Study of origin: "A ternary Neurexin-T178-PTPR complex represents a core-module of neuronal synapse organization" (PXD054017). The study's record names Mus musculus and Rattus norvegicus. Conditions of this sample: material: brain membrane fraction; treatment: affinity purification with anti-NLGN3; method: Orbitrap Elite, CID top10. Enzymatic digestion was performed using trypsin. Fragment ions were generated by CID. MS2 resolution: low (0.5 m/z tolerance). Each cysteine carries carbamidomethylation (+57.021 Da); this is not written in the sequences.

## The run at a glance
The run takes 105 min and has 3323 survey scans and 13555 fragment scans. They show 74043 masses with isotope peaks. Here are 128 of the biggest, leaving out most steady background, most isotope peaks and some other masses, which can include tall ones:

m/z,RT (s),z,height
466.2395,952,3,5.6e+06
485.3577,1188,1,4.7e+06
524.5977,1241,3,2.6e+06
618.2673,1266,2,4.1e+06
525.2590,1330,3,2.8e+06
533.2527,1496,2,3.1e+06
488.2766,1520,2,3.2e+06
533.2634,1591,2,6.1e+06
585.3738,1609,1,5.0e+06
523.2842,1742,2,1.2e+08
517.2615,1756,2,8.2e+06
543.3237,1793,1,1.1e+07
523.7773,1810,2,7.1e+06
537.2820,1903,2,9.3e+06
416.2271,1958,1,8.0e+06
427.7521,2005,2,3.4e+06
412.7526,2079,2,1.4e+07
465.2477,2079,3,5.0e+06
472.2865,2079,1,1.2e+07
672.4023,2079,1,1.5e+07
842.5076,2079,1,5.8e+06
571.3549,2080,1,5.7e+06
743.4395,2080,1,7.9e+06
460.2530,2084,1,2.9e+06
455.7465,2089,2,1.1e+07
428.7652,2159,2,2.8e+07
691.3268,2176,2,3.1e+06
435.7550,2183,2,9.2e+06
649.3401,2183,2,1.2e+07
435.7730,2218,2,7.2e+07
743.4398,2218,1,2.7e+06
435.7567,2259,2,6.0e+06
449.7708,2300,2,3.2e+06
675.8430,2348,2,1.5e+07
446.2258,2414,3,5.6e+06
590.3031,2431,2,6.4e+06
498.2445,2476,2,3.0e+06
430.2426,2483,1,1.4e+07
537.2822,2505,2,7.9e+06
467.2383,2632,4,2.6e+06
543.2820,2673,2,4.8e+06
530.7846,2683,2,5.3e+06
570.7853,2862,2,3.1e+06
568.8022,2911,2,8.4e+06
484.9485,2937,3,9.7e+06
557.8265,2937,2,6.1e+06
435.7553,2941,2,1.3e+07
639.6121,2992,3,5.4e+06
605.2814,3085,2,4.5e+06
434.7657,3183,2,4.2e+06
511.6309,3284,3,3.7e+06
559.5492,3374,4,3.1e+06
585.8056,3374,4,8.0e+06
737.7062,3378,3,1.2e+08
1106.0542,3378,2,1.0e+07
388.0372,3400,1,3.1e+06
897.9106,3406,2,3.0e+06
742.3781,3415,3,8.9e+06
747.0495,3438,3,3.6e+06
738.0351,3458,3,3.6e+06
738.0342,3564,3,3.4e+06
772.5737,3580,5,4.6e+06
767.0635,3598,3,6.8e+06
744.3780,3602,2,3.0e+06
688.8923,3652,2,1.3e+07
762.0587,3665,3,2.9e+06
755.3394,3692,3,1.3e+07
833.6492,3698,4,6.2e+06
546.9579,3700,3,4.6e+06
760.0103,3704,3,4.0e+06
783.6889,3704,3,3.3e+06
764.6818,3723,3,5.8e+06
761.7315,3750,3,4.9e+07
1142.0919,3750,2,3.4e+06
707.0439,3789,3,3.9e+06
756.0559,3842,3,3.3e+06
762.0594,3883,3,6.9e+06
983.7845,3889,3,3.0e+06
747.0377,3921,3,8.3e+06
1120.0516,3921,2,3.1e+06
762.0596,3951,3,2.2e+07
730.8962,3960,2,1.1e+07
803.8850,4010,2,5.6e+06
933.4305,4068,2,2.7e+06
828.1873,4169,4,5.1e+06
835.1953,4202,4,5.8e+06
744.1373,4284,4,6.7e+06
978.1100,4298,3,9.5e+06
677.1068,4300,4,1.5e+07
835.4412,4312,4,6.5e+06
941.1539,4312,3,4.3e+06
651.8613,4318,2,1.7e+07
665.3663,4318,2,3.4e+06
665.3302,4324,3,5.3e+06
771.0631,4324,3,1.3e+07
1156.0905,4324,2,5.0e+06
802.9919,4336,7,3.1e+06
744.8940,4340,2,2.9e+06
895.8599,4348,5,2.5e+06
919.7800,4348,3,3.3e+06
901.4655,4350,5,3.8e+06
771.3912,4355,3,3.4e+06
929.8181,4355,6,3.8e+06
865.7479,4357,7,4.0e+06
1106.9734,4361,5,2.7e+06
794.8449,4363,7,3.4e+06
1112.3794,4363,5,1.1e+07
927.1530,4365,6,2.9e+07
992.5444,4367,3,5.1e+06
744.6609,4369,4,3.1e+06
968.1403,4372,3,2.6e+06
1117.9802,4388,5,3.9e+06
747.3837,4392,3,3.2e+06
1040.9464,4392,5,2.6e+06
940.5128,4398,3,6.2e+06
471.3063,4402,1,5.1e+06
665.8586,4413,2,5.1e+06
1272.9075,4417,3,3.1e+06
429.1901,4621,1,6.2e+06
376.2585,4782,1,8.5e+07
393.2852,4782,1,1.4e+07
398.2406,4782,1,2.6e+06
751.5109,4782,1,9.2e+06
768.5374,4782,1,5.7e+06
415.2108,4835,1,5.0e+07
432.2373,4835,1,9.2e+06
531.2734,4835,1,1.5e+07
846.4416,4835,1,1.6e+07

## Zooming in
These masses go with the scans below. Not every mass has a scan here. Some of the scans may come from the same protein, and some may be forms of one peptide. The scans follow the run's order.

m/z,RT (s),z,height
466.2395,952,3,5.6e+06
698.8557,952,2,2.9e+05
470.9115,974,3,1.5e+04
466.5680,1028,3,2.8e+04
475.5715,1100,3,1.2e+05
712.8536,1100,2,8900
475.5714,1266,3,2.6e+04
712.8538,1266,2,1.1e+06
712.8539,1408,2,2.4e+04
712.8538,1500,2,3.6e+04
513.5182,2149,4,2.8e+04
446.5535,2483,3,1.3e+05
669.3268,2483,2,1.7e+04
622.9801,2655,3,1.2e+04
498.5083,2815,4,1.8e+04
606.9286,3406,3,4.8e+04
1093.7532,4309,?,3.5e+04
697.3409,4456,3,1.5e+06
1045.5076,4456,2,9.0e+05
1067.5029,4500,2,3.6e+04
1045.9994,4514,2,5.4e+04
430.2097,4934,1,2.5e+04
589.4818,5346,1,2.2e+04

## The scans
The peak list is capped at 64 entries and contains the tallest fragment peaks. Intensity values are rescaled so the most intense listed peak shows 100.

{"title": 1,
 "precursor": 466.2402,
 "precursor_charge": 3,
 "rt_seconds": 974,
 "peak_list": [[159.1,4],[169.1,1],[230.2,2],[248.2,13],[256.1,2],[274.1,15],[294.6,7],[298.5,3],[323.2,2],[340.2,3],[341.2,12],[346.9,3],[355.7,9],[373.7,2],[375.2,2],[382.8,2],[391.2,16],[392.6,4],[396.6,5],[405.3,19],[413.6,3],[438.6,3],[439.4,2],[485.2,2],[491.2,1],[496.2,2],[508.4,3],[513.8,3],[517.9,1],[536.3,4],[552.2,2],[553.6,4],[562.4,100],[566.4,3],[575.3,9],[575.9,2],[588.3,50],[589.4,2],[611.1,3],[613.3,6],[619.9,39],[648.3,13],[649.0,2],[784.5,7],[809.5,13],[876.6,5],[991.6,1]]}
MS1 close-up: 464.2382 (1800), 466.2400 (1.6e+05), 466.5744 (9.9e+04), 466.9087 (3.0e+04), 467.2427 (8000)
Proposed peptides:
  TGDPNKPVPQDTK (high, 99%)
Peak assignments: 248.2 is y2; 491.2 is y4; 588.3 is y5; 294.6 is y5 2+; 784.5 is y7; 392.6 is y7 2+; 513.8 is y9 2+; 562.4 is y10 2+; 619.9 is y11 2+; 648.3 is y12 2+; 159.1 is b2; 274.1 is b3; 613.3 is b6; 355.7 is b7 2+; 809.5 is b8; 405.3 is b8 2+; 575.3 is b11 2+; 566.4 is b11-H2O 2+; 589.4 is y5 iso1

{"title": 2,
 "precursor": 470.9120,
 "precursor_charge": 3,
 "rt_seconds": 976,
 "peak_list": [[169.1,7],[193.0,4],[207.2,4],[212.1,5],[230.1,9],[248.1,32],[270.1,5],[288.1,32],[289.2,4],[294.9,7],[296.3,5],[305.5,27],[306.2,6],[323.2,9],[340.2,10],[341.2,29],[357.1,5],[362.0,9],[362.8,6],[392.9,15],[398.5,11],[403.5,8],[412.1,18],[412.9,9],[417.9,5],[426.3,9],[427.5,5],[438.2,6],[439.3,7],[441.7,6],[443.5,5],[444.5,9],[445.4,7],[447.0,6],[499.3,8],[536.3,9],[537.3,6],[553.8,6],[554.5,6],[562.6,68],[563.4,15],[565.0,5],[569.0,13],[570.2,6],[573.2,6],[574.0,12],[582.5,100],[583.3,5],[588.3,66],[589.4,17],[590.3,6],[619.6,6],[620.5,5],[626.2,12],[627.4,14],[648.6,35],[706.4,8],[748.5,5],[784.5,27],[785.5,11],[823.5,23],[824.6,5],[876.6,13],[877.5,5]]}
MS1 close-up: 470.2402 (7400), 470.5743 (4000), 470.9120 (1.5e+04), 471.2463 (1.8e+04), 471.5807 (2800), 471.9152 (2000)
Proposed peptides: unidentified

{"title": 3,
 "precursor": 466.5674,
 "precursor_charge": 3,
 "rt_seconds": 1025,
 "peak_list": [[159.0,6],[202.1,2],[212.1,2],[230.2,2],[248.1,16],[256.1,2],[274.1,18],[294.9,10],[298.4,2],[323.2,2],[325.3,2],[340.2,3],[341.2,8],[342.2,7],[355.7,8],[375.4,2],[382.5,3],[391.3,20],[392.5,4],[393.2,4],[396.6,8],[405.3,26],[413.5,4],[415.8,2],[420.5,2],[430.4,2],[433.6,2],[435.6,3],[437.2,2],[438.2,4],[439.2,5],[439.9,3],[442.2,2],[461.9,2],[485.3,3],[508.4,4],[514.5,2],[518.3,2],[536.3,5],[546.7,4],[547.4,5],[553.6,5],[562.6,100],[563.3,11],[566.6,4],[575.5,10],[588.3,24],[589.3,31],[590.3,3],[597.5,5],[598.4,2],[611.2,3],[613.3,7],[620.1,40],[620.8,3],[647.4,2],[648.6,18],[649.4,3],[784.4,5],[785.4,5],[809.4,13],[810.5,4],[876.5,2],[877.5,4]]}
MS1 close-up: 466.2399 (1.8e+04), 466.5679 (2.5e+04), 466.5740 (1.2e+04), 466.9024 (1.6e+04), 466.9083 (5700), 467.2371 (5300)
Relative to scan 1, this peptide measures about 0.98 Da heavier. Recurring here: scan 1's b7 2+, b8, b8 2+, b11 2+, y2, y10 2+, y11 2+ and y12 2+.
Proposed peptides:
  TGDPNKPVPQ[Deamidated]DTK (fairly high, 95%)
Peak assignments: 248.1 is y2; 589.3 is y5; 393.2 is y7 2+; 562.6 is y10 2+; 620.1 is y11 2+; 648.6 is y12 2+; 159.0 is b2; 274.1 is b3; 485.3 is b5; 613.3 is b6; 355.7 is b7 2+; 809.4 is b8; 405.3 is b8 2+; 518.3 is b10 2+; 575.5 is b11 2+; 230.2 is y2-H2O; 256.1 is b3-H2O; 590.3 is y5 iso1; 810.5 is b8 iso1

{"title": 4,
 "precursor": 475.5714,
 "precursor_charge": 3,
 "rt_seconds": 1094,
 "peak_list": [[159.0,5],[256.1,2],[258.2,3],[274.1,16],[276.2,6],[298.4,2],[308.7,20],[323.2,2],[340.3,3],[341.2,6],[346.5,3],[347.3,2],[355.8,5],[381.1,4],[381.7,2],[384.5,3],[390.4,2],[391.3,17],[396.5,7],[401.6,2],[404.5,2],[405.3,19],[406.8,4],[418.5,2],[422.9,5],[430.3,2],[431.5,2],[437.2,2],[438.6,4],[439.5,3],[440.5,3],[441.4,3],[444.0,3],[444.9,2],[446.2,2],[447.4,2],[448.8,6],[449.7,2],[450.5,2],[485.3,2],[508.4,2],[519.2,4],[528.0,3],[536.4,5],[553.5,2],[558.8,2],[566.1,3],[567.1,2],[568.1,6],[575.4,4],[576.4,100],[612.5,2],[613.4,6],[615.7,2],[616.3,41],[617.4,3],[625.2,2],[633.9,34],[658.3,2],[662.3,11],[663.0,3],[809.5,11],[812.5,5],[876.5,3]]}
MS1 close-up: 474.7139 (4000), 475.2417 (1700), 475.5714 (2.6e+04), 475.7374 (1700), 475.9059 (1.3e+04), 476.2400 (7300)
Relative to scan 1, the neutral mass is about 27.99 Da heavier. Shared peaks include scan 1's b3, b6, b7 2+, b8, b8 2+ and b11 2+. Moved by the same mass, divided by the ion's charge: that scan's y2 to 276.2, y5 to 616.3, y5 2+ to 308.7, y7 to 812.5, y7 2+ to 406.8.
Proposed peptides:
  TGDPNKPVPQDT[Formyl]K (fairly high, 90%)
Peak assignments: 276.2 is y2; 391.3 is y3; 616.3 is y5; 308.7 is y5 2+; 812.5 is y7; 406.8 is y7 2+; 528.0 is y9 2+; 576.4 is y10 2+; 633.9 is y11 2+; 662.3 is y12 2+; 274.1 is b3; 613.4 is b6; 355.8 is b7 2+; 809.5 is b8; 405.3 is b8 2+; 575.4 is b11 2+; 258.2 is y2-H2O; 256.1 is b3-H2O; 617.4 is y5 iso1

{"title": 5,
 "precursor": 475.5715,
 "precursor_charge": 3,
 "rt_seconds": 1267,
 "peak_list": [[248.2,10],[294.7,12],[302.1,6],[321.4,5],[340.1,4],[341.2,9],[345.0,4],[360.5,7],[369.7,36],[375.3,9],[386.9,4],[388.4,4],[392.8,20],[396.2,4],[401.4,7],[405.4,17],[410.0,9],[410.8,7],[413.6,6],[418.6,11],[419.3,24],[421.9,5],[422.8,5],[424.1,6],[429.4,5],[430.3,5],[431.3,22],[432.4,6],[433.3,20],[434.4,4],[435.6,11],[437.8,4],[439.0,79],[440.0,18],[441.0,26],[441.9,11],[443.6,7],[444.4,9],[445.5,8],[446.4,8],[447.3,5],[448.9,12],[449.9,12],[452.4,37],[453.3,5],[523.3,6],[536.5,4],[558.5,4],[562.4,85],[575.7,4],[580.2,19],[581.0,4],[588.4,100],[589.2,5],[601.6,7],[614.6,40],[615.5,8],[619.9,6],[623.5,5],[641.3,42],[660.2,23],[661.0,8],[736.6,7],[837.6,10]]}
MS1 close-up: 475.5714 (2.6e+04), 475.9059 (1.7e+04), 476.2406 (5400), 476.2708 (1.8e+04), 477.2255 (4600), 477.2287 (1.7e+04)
Against scan 1, the neutral mass is about 27.99 Da heavier. Shared peaks include that scan's y2, y5, y5 2+, y7 2+, y10 2+ and y11 2+. Moved by the same mass, divided by the ion's charge: scan 1's b3 to 302.1, b6 to 641.3, b7 2+ to 369.7, b8 to 837.6, b8 2+ to 419.3.
Proposed peptides:
  [Formyl]-TGDPNKPVPQDTK (low, 55%)
  T[Formyl]GDPNKPVPQDTK (very low, 30%)
Localization is not certain.
Peak assignments (top candidate): 248.2 is y2; 588.4 is y5; 294.7 is y5 2+; 392.8 is y7 2+; 562.4 is y10 2+; 619.9 is y11 2+; 302.1 is b3; 641.3 is b6; 369.7 is b7 2+; 837.6 is b8; 419.3 is b8 2+

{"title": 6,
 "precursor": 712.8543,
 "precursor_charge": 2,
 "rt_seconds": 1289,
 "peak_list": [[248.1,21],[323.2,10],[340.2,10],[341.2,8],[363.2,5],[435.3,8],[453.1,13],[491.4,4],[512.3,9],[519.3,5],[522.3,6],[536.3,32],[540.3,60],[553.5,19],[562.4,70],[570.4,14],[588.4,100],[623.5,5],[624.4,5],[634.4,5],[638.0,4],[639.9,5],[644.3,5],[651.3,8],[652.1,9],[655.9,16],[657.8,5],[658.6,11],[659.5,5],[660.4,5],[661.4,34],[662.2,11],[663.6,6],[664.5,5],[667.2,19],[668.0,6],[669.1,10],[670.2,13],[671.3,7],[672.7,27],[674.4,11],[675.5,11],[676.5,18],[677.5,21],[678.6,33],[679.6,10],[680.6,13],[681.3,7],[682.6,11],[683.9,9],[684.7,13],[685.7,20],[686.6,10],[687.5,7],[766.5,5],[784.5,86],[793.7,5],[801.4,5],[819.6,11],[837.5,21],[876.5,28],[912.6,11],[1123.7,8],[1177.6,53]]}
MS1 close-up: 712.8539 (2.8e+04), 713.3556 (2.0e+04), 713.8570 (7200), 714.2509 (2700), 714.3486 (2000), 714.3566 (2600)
Relative to scan 1, this peptide measures about 28.00 Da heavier. Recurring here: scan 1's y2, y4, y5, y7 and y10 2+. Shifted by that mass: that scan's b8 to 837.5.
Proposed peptides:
  [Formyl]-TGDPNKPVPQDTK (medium, 65%)
  T[Formyl]GDPNKPVPQDTK (very low, 10%)
Localization is not certain.
Peak assignments (top candidate): 248.1 is y2; 363.2 is y3; 491.4 is y4; 588.4 is y5; 784.5 is y7; 912.6 is y8; 1123.7 is y10; 562.4 is y10 2+; 837.5 is b8; 1177.6 is b11; 570.4 is y5-H2O; 766.5 is y7-H2O; 553.5 is y10-H2O 2+; 623.5 is b6-H2O; 624.4 is b6-NH3; 819.6 is b8-H2O

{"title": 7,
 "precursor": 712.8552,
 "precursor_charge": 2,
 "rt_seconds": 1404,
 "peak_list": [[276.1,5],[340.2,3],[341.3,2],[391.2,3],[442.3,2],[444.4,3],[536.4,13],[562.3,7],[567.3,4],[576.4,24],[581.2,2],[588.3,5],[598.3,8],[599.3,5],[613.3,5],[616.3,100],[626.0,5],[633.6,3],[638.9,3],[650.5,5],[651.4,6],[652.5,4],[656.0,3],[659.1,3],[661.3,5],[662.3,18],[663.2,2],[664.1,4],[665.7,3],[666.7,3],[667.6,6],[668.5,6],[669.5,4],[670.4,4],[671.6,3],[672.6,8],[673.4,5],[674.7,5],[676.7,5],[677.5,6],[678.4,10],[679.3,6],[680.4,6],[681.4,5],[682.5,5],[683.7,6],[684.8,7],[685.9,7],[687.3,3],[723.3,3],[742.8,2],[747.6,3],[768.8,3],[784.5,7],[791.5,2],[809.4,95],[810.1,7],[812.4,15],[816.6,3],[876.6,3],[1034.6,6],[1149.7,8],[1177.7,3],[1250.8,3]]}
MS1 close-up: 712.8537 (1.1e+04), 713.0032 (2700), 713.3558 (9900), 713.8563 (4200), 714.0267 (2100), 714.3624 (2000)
Proposed peptides: none found

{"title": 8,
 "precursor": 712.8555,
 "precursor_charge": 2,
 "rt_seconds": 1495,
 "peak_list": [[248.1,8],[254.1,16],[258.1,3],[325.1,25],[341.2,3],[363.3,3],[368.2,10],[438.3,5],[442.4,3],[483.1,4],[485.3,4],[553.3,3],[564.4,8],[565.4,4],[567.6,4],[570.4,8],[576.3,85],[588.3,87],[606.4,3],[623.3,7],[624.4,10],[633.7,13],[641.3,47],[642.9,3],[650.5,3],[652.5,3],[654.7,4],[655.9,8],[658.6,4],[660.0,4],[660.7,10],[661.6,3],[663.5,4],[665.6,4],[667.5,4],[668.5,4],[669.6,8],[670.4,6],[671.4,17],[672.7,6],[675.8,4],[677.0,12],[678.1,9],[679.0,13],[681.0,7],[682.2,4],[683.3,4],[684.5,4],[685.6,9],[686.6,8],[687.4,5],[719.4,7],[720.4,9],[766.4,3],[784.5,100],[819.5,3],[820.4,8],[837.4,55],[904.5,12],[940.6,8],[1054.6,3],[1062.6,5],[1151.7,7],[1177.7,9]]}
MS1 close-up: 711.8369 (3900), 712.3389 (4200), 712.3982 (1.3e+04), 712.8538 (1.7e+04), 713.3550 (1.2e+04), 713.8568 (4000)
Against scan 1, the neutral mass is about 28.00 Da heavier. Shared peaks include scan 1's y2, y5 and y7. Shifted by that mass, divided by the ion's charge: scan 1's b6 to 641.3, b8 to 837.4, y10 2+ to 576.3.
Proposed peptides:
  TGDPNK[Formyl]PVPQDTK (fairly high, 90%)
Peak assignments: 248.1 is y2; 363.3 is y3; 588.3 is y5; 784.5 is y7; 940.6 is y8; 1054.6 is y9; 1151.7 is y10; 576.3 is y10 2+; 485.3 is b5; 641.3 is b6; 837.4 is b8; 1062.6 is b10; 1177.7 is b11; 766.4 is y7-H2O; 623.3 is b6-H2O; 720.4 is b7-H2O; 819.5 is b8-H2O; 820.4 is b8-NH3

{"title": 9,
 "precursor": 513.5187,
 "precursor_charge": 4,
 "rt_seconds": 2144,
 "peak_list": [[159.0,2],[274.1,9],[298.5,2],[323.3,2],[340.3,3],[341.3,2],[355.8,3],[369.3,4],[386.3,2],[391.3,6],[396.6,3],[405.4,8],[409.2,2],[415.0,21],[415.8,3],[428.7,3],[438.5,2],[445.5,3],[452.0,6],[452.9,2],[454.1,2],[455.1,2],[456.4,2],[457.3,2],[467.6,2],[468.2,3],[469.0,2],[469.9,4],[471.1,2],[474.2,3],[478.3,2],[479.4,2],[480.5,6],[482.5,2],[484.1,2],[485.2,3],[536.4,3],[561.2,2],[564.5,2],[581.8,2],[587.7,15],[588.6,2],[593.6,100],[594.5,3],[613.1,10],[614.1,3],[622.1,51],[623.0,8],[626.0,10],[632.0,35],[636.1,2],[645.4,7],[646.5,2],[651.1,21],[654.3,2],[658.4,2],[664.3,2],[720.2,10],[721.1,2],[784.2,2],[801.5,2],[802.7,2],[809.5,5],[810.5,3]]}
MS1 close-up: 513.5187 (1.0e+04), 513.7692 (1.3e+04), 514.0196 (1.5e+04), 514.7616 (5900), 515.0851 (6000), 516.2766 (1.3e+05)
Relative to scan 4, this peptide measures about 626.35 Da heavier. Recurring here: that scan's b3 and b8. Shifted by that mass, divided by the ion's charge: scan 4's y5 2+ to 622.1 (y10 2+ here), y7 2+ to 720.2 (y12 2+ here).
Proposed peptides:
  TGDPNKPVPQDTK[Formyl]FIHTK (medium, 75%)
  TGDPNKPVPQDT[Formyl]KFIHTK (very low, 10%)
Localization is not certain.
Peak assignments (top candidate): 645.4 is y5; 622.1 is y10 2+; 415.0 is y10 3+; 720.2 is y12 2+; 593.6 is y15 3+; 632.0 is y16 3+; 651.1 is y17 3+; 274.1 is b3; 485.2 is b5; 809.5 is b8; 626.0 is b12 2+; 468.2 is b5-NH3; 646.5 is y5 iso1; 810.5 is b8 iso1

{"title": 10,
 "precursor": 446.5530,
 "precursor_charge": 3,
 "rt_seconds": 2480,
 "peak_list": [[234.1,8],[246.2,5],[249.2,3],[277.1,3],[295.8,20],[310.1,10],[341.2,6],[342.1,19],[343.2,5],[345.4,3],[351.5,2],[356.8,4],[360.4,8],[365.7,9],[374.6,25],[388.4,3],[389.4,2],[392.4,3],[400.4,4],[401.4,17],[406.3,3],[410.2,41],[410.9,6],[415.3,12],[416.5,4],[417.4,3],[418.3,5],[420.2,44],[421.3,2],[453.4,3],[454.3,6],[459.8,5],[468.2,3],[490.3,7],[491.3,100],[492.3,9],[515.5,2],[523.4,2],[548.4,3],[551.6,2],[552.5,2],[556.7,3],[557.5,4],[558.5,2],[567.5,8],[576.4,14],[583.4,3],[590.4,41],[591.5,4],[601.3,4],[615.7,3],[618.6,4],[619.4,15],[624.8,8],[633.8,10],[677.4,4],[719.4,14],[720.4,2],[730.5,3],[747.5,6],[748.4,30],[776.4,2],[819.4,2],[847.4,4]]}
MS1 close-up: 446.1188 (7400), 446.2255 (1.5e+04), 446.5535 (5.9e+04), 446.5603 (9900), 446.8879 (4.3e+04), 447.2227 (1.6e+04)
Proposed peptides:
  AN[Deamidated]RFEEVAWSK (high, 98%)
Peak assignments: 420.2 is y3; 491.3 is y4; 590.4 is y5; 295.8 is y5 2+; 719.4 is y6; 576.4 is y9 2+; 633.8 is y10 2+; 490.3 is b4; 619.4 is b5; 310.1 is b5 2+; 748.4 is b6; 374.6 is b6 2+; 847.4 is b7; 459.8 is b8 2+; 624.8 is y10-H2O 2+; 365.7 is b6-H2O 2+; 415.3 is b7-H2O 2+; 421.3 is y3 iso1; 492.3 is y4 iso1; 591.5 is y5 iso1; 720.4 is y6 iso1

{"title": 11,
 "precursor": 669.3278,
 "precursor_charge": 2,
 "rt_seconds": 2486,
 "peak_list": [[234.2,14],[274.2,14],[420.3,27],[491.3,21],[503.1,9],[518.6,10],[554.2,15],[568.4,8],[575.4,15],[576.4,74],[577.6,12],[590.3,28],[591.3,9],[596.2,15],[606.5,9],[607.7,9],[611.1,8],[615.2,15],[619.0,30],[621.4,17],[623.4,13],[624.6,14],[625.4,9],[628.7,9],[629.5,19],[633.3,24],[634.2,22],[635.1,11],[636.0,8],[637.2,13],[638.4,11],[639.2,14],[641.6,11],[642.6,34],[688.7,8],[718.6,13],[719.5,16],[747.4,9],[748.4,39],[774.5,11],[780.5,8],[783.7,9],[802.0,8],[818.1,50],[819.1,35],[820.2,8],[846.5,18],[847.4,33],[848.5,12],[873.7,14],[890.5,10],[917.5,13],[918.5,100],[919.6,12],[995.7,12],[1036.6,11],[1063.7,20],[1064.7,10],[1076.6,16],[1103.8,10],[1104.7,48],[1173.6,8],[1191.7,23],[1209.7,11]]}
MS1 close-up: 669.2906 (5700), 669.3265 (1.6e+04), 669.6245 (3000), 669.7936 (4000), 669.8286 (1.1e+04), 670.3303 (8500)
Same neutral mass as scan 10, at another charge and at about the same time. Shared peaks include scan 10's b6, b7, y3, y4, y5, y6 and y9 2+.
Proposed peptides:
  AN[Deamidated]RFEEVAWSK (high, 98%)
Peak assignments: 234.2 is y2; 420.3 is y3; 491.3 is y4; 590.3 is y5; 719.5 is y6; 848.5 is y7; 995.7 is y8; 576.4 is y9 2+; 748.4 is b6; 847.4 is b7; 918.5 is b8; 1104.7 is b9; 1191.7 is b10; 1173.6 is b10-H2O; 890.5 is a8; 591.3 is y5 iso1; 919.6 is b8 iso1

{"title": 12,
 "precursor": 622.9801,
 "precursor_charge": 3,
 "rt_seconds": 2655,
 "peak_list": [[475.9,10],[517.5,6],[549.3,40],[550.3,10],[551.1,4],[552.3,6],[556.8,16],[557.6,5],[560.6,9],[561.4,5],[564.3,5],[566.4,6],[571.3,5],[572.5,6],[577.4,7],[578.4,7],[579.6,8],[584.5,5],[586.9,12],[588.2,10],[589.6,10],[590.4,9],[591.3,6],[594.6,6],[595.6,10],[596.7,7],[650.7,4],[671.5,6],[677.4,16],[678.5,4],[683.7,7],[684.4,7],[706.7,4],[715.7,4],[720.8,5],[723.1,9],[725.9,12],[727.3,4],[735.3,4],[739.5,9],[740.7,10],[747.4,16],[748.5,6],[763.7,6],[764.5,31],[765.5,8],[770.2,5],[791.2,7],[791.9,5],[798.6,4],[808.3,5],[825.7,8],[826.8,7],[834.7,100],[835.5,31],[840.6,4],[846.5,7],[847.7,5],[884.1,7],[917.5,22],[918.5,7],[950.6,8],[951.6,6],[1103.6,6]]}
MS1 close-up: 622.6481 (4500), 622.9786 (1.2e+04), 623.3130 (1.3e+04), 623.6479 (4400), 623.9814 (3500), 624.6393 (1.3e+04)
Proposed peptides:
  ANRFEEVAWSKYNPR (high, 99%)
Peak assignments: 549.3 is y4; 677.4 is y5; 764.5 is y6; 950.6 is y7; 475.9 is y7 2+; 747.4 is b6; 846.5 is b7; 917.5 is b8; 1103.6 is b9; 586.9 is b10-H2O 2+; 550.3 is y4 iso1; 678.5 is y5 iso1; 748.5 is b6 iso1; 765.5 is y6 iso1; 847.7 is b7 iso1; 918.5 is b8 iso1; 951.6 is y7 iso1

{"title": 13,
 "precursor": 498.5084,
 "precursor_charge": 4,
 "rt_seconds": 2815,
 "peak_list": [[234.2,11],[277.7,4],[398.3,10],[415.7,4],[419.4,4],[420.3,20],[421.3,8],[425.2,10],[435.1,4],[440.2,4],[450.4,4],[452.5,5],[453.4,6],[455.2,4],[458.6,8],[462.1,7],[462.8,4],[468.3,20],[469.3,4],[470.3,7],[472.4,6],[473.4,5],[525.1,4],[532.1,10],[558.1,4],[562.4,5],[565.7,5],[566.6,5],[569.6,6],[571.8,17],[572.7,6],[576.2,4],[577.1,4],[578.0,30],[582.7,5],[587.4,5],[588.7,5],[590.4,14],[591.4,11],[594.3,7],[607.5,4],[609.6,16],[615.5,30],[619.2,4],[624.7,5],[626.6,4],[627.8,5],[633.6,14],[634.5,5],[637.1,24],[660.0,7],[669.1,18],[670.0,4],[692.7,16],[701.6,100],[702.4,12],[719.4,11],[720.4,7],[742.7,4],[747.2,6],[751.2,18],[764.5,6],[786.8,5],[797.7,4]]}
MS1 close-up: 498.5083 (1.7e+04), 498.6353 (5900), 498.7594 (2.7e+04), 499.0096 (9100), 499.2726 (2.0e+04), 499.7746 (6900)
Proposed peptides:
  FIHTK[Formyl]ANRFEEVAWSK (very low, 30%)
  FIHT[Formyl]KANRFEEVAWSK (very low, 30%)
  [Formyl]-FIHTKANRFEEVAWSK (very low, 25%)
Localization is not certain.
Peak assignments (top candidate): 234.2 is y2; 420.3 is y3; 590.4 is y5; 719.4 is y6; 633.6 is y10 2+; 669.1 is y11 2+; 532.1 is y13 3+; 578.0 is y14 3+; 398.3 is b3; 637.1 is b10 2+; 701.6 is b11 2+; 468.3 is b11 3+; 751.2 is b12 2+; 425.2 is b10 3+ or y7 2+; 421.3 is y3 iso1

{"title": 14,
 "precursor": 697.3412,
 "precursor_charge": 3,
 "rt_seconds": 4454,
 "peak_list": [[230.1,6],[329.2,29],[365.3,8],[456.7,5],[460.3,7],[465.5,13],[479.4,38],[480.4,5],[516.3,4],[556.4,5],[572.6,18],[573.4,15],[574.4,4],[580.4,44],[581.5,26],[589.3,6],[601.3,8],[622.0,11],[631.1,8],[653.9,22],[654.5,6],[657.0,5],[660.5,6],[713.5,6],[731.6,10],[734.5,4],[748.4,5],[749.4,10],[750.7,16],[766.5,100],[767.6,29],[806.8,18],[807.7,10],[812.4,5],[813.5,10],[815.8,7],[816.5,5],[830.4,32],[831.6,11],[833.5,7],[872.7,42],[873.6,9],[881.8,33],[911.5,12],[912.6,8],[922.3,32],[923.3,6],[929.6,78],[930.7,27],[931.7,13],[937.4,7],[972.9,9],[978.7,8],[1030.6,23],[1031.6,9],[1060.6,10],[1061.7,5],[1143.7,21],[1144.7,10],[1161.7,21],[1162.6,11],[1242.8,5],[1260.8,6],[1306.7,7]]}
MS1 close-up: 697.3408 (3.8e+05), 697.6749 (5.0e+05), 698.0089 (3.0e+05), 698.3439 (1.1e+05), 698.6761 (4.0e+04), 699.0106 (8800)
Proposed peptides:
  NDVMLSAVVMTYWTNFAK (high, 99%)
Peak assignments: 365.3 is y3; 479.4 is y4; 580.4 is y5; 766.5 is y6; 1030.6 is y8; 1260.8 is y10; 631.1 is y10 2+; 881.8 is y15 2+; 230.1 is b2; 329.2 is b3; 460.3 is b4; 660.5 is b6; 731.6 is b7; 830.4 is b8; 1060.6 is b10; 806.8 is b14 2+; 972.9 is b17 2+; 748.4 is y6-H2O; 749.4 is y6-NH3; 911.5 is y7-H2O; 622.0 is y10-H2O 2+; 750.7 is y13-H2O 2+; 872.7 is y15-H2O 2+; 556.4 is b5-NH3; 713.5 is b7-H2O; 812.4 is b8-H2O; 813.5 is b8-NH3; 1306.7 is b12-H2O; 653.9 is b12-H2O 2+; 465.5 is b9 2+ or y7 2+; 572.6 is b11-H2O 2+ or y9-H2O 2+; 929.6 is y7 or b9; 1143.7 is b11-H2O or y9-H2O; 1161.7 is b11 or y9; 480.4 is y4 iso1; 767.6 is y6 iso1; 831.6 is b8 iso1; 912.6 is y7-H2O iso1; 1031.6 is y8 iso1; 1061.7 is b10 iso1

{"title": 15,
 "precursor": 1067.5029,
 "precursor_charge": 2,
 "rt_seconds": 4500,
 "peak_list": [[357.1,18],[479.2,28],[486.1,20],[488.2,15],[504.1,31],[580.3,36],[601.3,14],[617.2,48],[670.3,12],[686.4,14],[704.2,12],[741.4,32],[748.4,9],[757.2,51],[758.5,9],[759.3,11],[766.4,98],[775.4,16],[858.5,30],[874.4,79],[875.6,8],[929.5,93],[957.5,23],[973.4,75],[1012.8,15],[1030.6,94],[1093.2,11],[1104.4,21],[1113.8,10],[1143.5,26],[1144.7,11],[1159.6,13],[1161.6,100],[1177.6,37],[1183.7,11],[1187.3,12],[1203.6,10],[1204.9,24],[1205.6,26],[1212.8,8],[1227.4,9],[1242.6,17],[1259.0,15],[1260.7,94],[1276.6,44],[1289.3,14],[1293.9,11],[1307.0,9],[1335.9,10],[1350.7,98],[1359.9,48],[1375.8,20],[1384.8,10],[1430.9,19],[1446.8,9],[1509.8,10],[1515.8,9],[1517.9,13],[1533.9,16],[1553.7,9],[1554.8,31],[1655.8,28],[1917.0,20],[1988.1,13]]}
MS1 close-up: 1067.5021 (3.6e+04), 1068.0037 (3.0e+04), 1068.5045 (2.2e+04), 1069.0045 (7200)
Compared with scan 14, the neutral mass is about 43.99 Da heavier. The peaks in common include scan 14's y4, y5, y6, y8 and y10. Moved by the same mass: that scan's b4 to 504.1, b6 to 704.2, b7 to 775.4, b8 to 874.4, b10 to 1104.4.
Proposed peptides:
  [Formyl]-NDVM[Oxidation]LSAVVMTYWTNFAK (fairly high, 90%)
Peak assignments: 479.2 is y4; 580.3 is y5; 766.4 is y6; 929.5 is y7; 1030.6 is y8; 1161.6 is y9; 1260.7 is y10; 1359.9 is y11; 1430.9 is y12; 1517.9 is y13; 759.3 is y13 2+; 357.1 is b3; 504.1 is b4; 617.2 is b5; 704.2 is b6; 775.4 is b7; 874.4 is b8; 973.4 is b9; 1104.4 is b10; 1205.6 is b11; 1554.8 is b13; 1655.8 is b14; 1917.0 is b16; 1988.1 is b17; 748.4 is y6-H2O; 1143.5 is y9-H2O; 1242.6 is y10-H2O; 486.1 is b4-H2O; 686.4 is b6-H2O; 757.2 is b7-H2O; 758.5 is b7-NH3; 1350.7 is b12-H2O; 1144.7 is y9-H2O iso1

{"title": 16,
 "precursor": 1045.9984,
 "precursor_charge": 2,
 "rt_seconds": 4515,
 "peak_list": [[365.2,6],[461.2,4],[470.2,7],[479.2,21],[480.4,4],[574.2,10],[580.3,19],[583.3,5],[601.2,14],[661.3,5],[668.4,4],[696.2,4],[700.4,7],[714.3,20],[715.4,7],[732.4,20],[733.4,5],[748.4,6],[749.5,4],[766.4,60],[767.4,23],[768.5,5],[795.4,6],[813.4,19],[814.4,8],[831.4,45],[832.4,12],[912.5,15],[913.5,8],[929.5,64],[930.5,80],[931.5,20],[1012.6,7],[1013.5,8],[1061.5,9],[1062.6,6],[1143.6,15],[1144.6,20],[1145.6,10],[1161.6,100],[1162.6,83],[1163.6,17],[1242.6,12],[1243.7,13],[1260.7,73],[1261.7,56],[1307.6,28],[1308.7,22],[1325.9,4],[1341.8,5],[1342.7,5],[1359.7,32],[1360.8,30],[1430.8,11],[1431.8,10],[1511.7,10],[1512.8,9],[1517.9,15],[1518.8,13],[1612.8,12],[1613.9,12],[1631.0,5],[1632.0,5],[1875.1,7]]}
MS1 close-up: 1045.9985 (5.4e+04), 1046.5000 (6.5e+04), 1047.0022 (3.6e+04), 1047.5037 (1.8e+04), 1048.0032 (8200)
Compared with scan 14, this peptide measures about 0.98 Da heavier. The peaks in common include that scan's y3, y4, y5, y6 and y10.
Proposed peptides:
  N[Deamidated]DVMLSAVVMTYWTNFAK (fairly high, 90%)
Peak assignments: 365.2 is y3; 479.2 is y4; 580.3 is y5; 766.4 is y6; 929.5 is y7; 1161.6 is y9; 1260.7 is y10; 1359.7 is y11; 1430.8 is y12; 1517.9 is y13; 1631.0 is y14; 574.2 is b5; 661.3 is b6; 732.4 is b7; 831.4 is b8; 930.5 is b9; 1061.5 is b10; 1511.7 is b13; 748.4 is y6-H2O; 1012.6 is y8-H2O; 1013.5 is y8-NH3; 1143.6 is y9-H2O; 1242.6 is y10-H2O; 1243.7 is y10-NH3; 1341.8 is y11-H2O; 1342.7 is y11-NH3; 714.3 is b7-H2O; 813.4 is b8-H2O; 1307.6 is b12-H2O; 912.5 is b9-H2O or y7-NH3; 1144.6 is b11-H2O or y9-NH3; 1612.8 is b14 or y14-H2O; 480.4 is y4 iso1; 733.4 is b7 iso1; 767.4 is y6 iso1; 832.4 is b8 iso1; 931.5 is b9 iso1; 1062.6 is b10 iso1; 1261.7 is y10 iso1; 1308.7 is b12-H2O iso1; 1360.8 is y11 iso1; 1431.8 is y12 iso1; 1512.8 is b13 iso1; 1518.8 is y13 iso1; 1632.0 is y14 iso1

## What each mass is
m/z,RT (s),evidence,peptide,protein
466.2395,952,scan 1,TGDPNKPVPQDTK,Nlgn3
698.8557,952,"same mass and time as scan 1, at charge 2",TGDPNKPVPQDTK,Nlgn3
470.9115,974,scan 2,not assigned,-
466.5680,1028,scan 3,TGDPNKPVPQ[Deamidated]DTK,Nlgn3
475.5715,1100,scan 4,TGDPNKPVPQDT[Formyl]K,Nlgn3
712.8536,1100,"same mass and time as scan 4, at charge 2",TGDPNKPVPQDT[Formyl]K,Nlgn3
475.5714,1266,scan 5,[Formyl]-TGDPNKPVPQDTK (site uncertain),Nlgn3
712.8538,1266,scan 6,[Formyl]-TGDPNKPVPQDTK (uncertain),"Nlgn3, if the peptide is right"
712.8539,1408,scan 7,not assigned,-
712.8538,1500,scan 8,TGDPNK[Formyl]PVPQDTK,Nlgn3
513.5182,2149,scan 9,TGDPNKPVPQDTK[Formyl]FIHTK (site uncertain),Nlgn3
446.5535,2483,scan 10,AN[Deamidated]RFEEVAWSK,Nlgn3
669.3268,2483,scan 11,AN[Deamidated]RFEEVAWSK,Nlgn3
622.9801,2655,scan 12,ANRFEEVAWSKYNPR,Nlgn3
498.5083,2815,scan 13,FIHTK[Formyl]ANRFEEVAWSK (site uncertain),Nlgn3
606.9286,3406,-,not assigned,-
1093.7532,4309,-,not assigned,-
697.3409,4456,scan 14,NDVMLSAVVMTYWTNFAK,Nlgn3 (or a close relative)
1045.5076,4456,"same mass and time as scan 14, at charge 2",NDVMLSAVVMTYWTNFAK,Nlgn3 (or a close relative)
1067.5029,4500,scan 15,[Formyl]-NDVM[Oxidation]LSAVVMTYWTNFAK,Nlgn3 (or a close relative)
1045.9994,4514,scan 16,N[Deamidated]DVMLSAVVMTYWTNFAK,Nlgn3 (or a close relative)
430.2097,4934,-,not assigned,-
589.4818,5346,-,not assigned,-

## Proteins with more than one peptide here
- Scans 1, 3, 4, 5, 8, 9, 10, 11, 12, 13, 14, 15 and 16: 6 peptides of Neuroligin-3 (Nlgn3, Q8BYM5, Mus musculus). These scans cover residues 526-576 of its 825 residues. 1 of the peptides could also come from a close relative. Scan 6 may belong here too.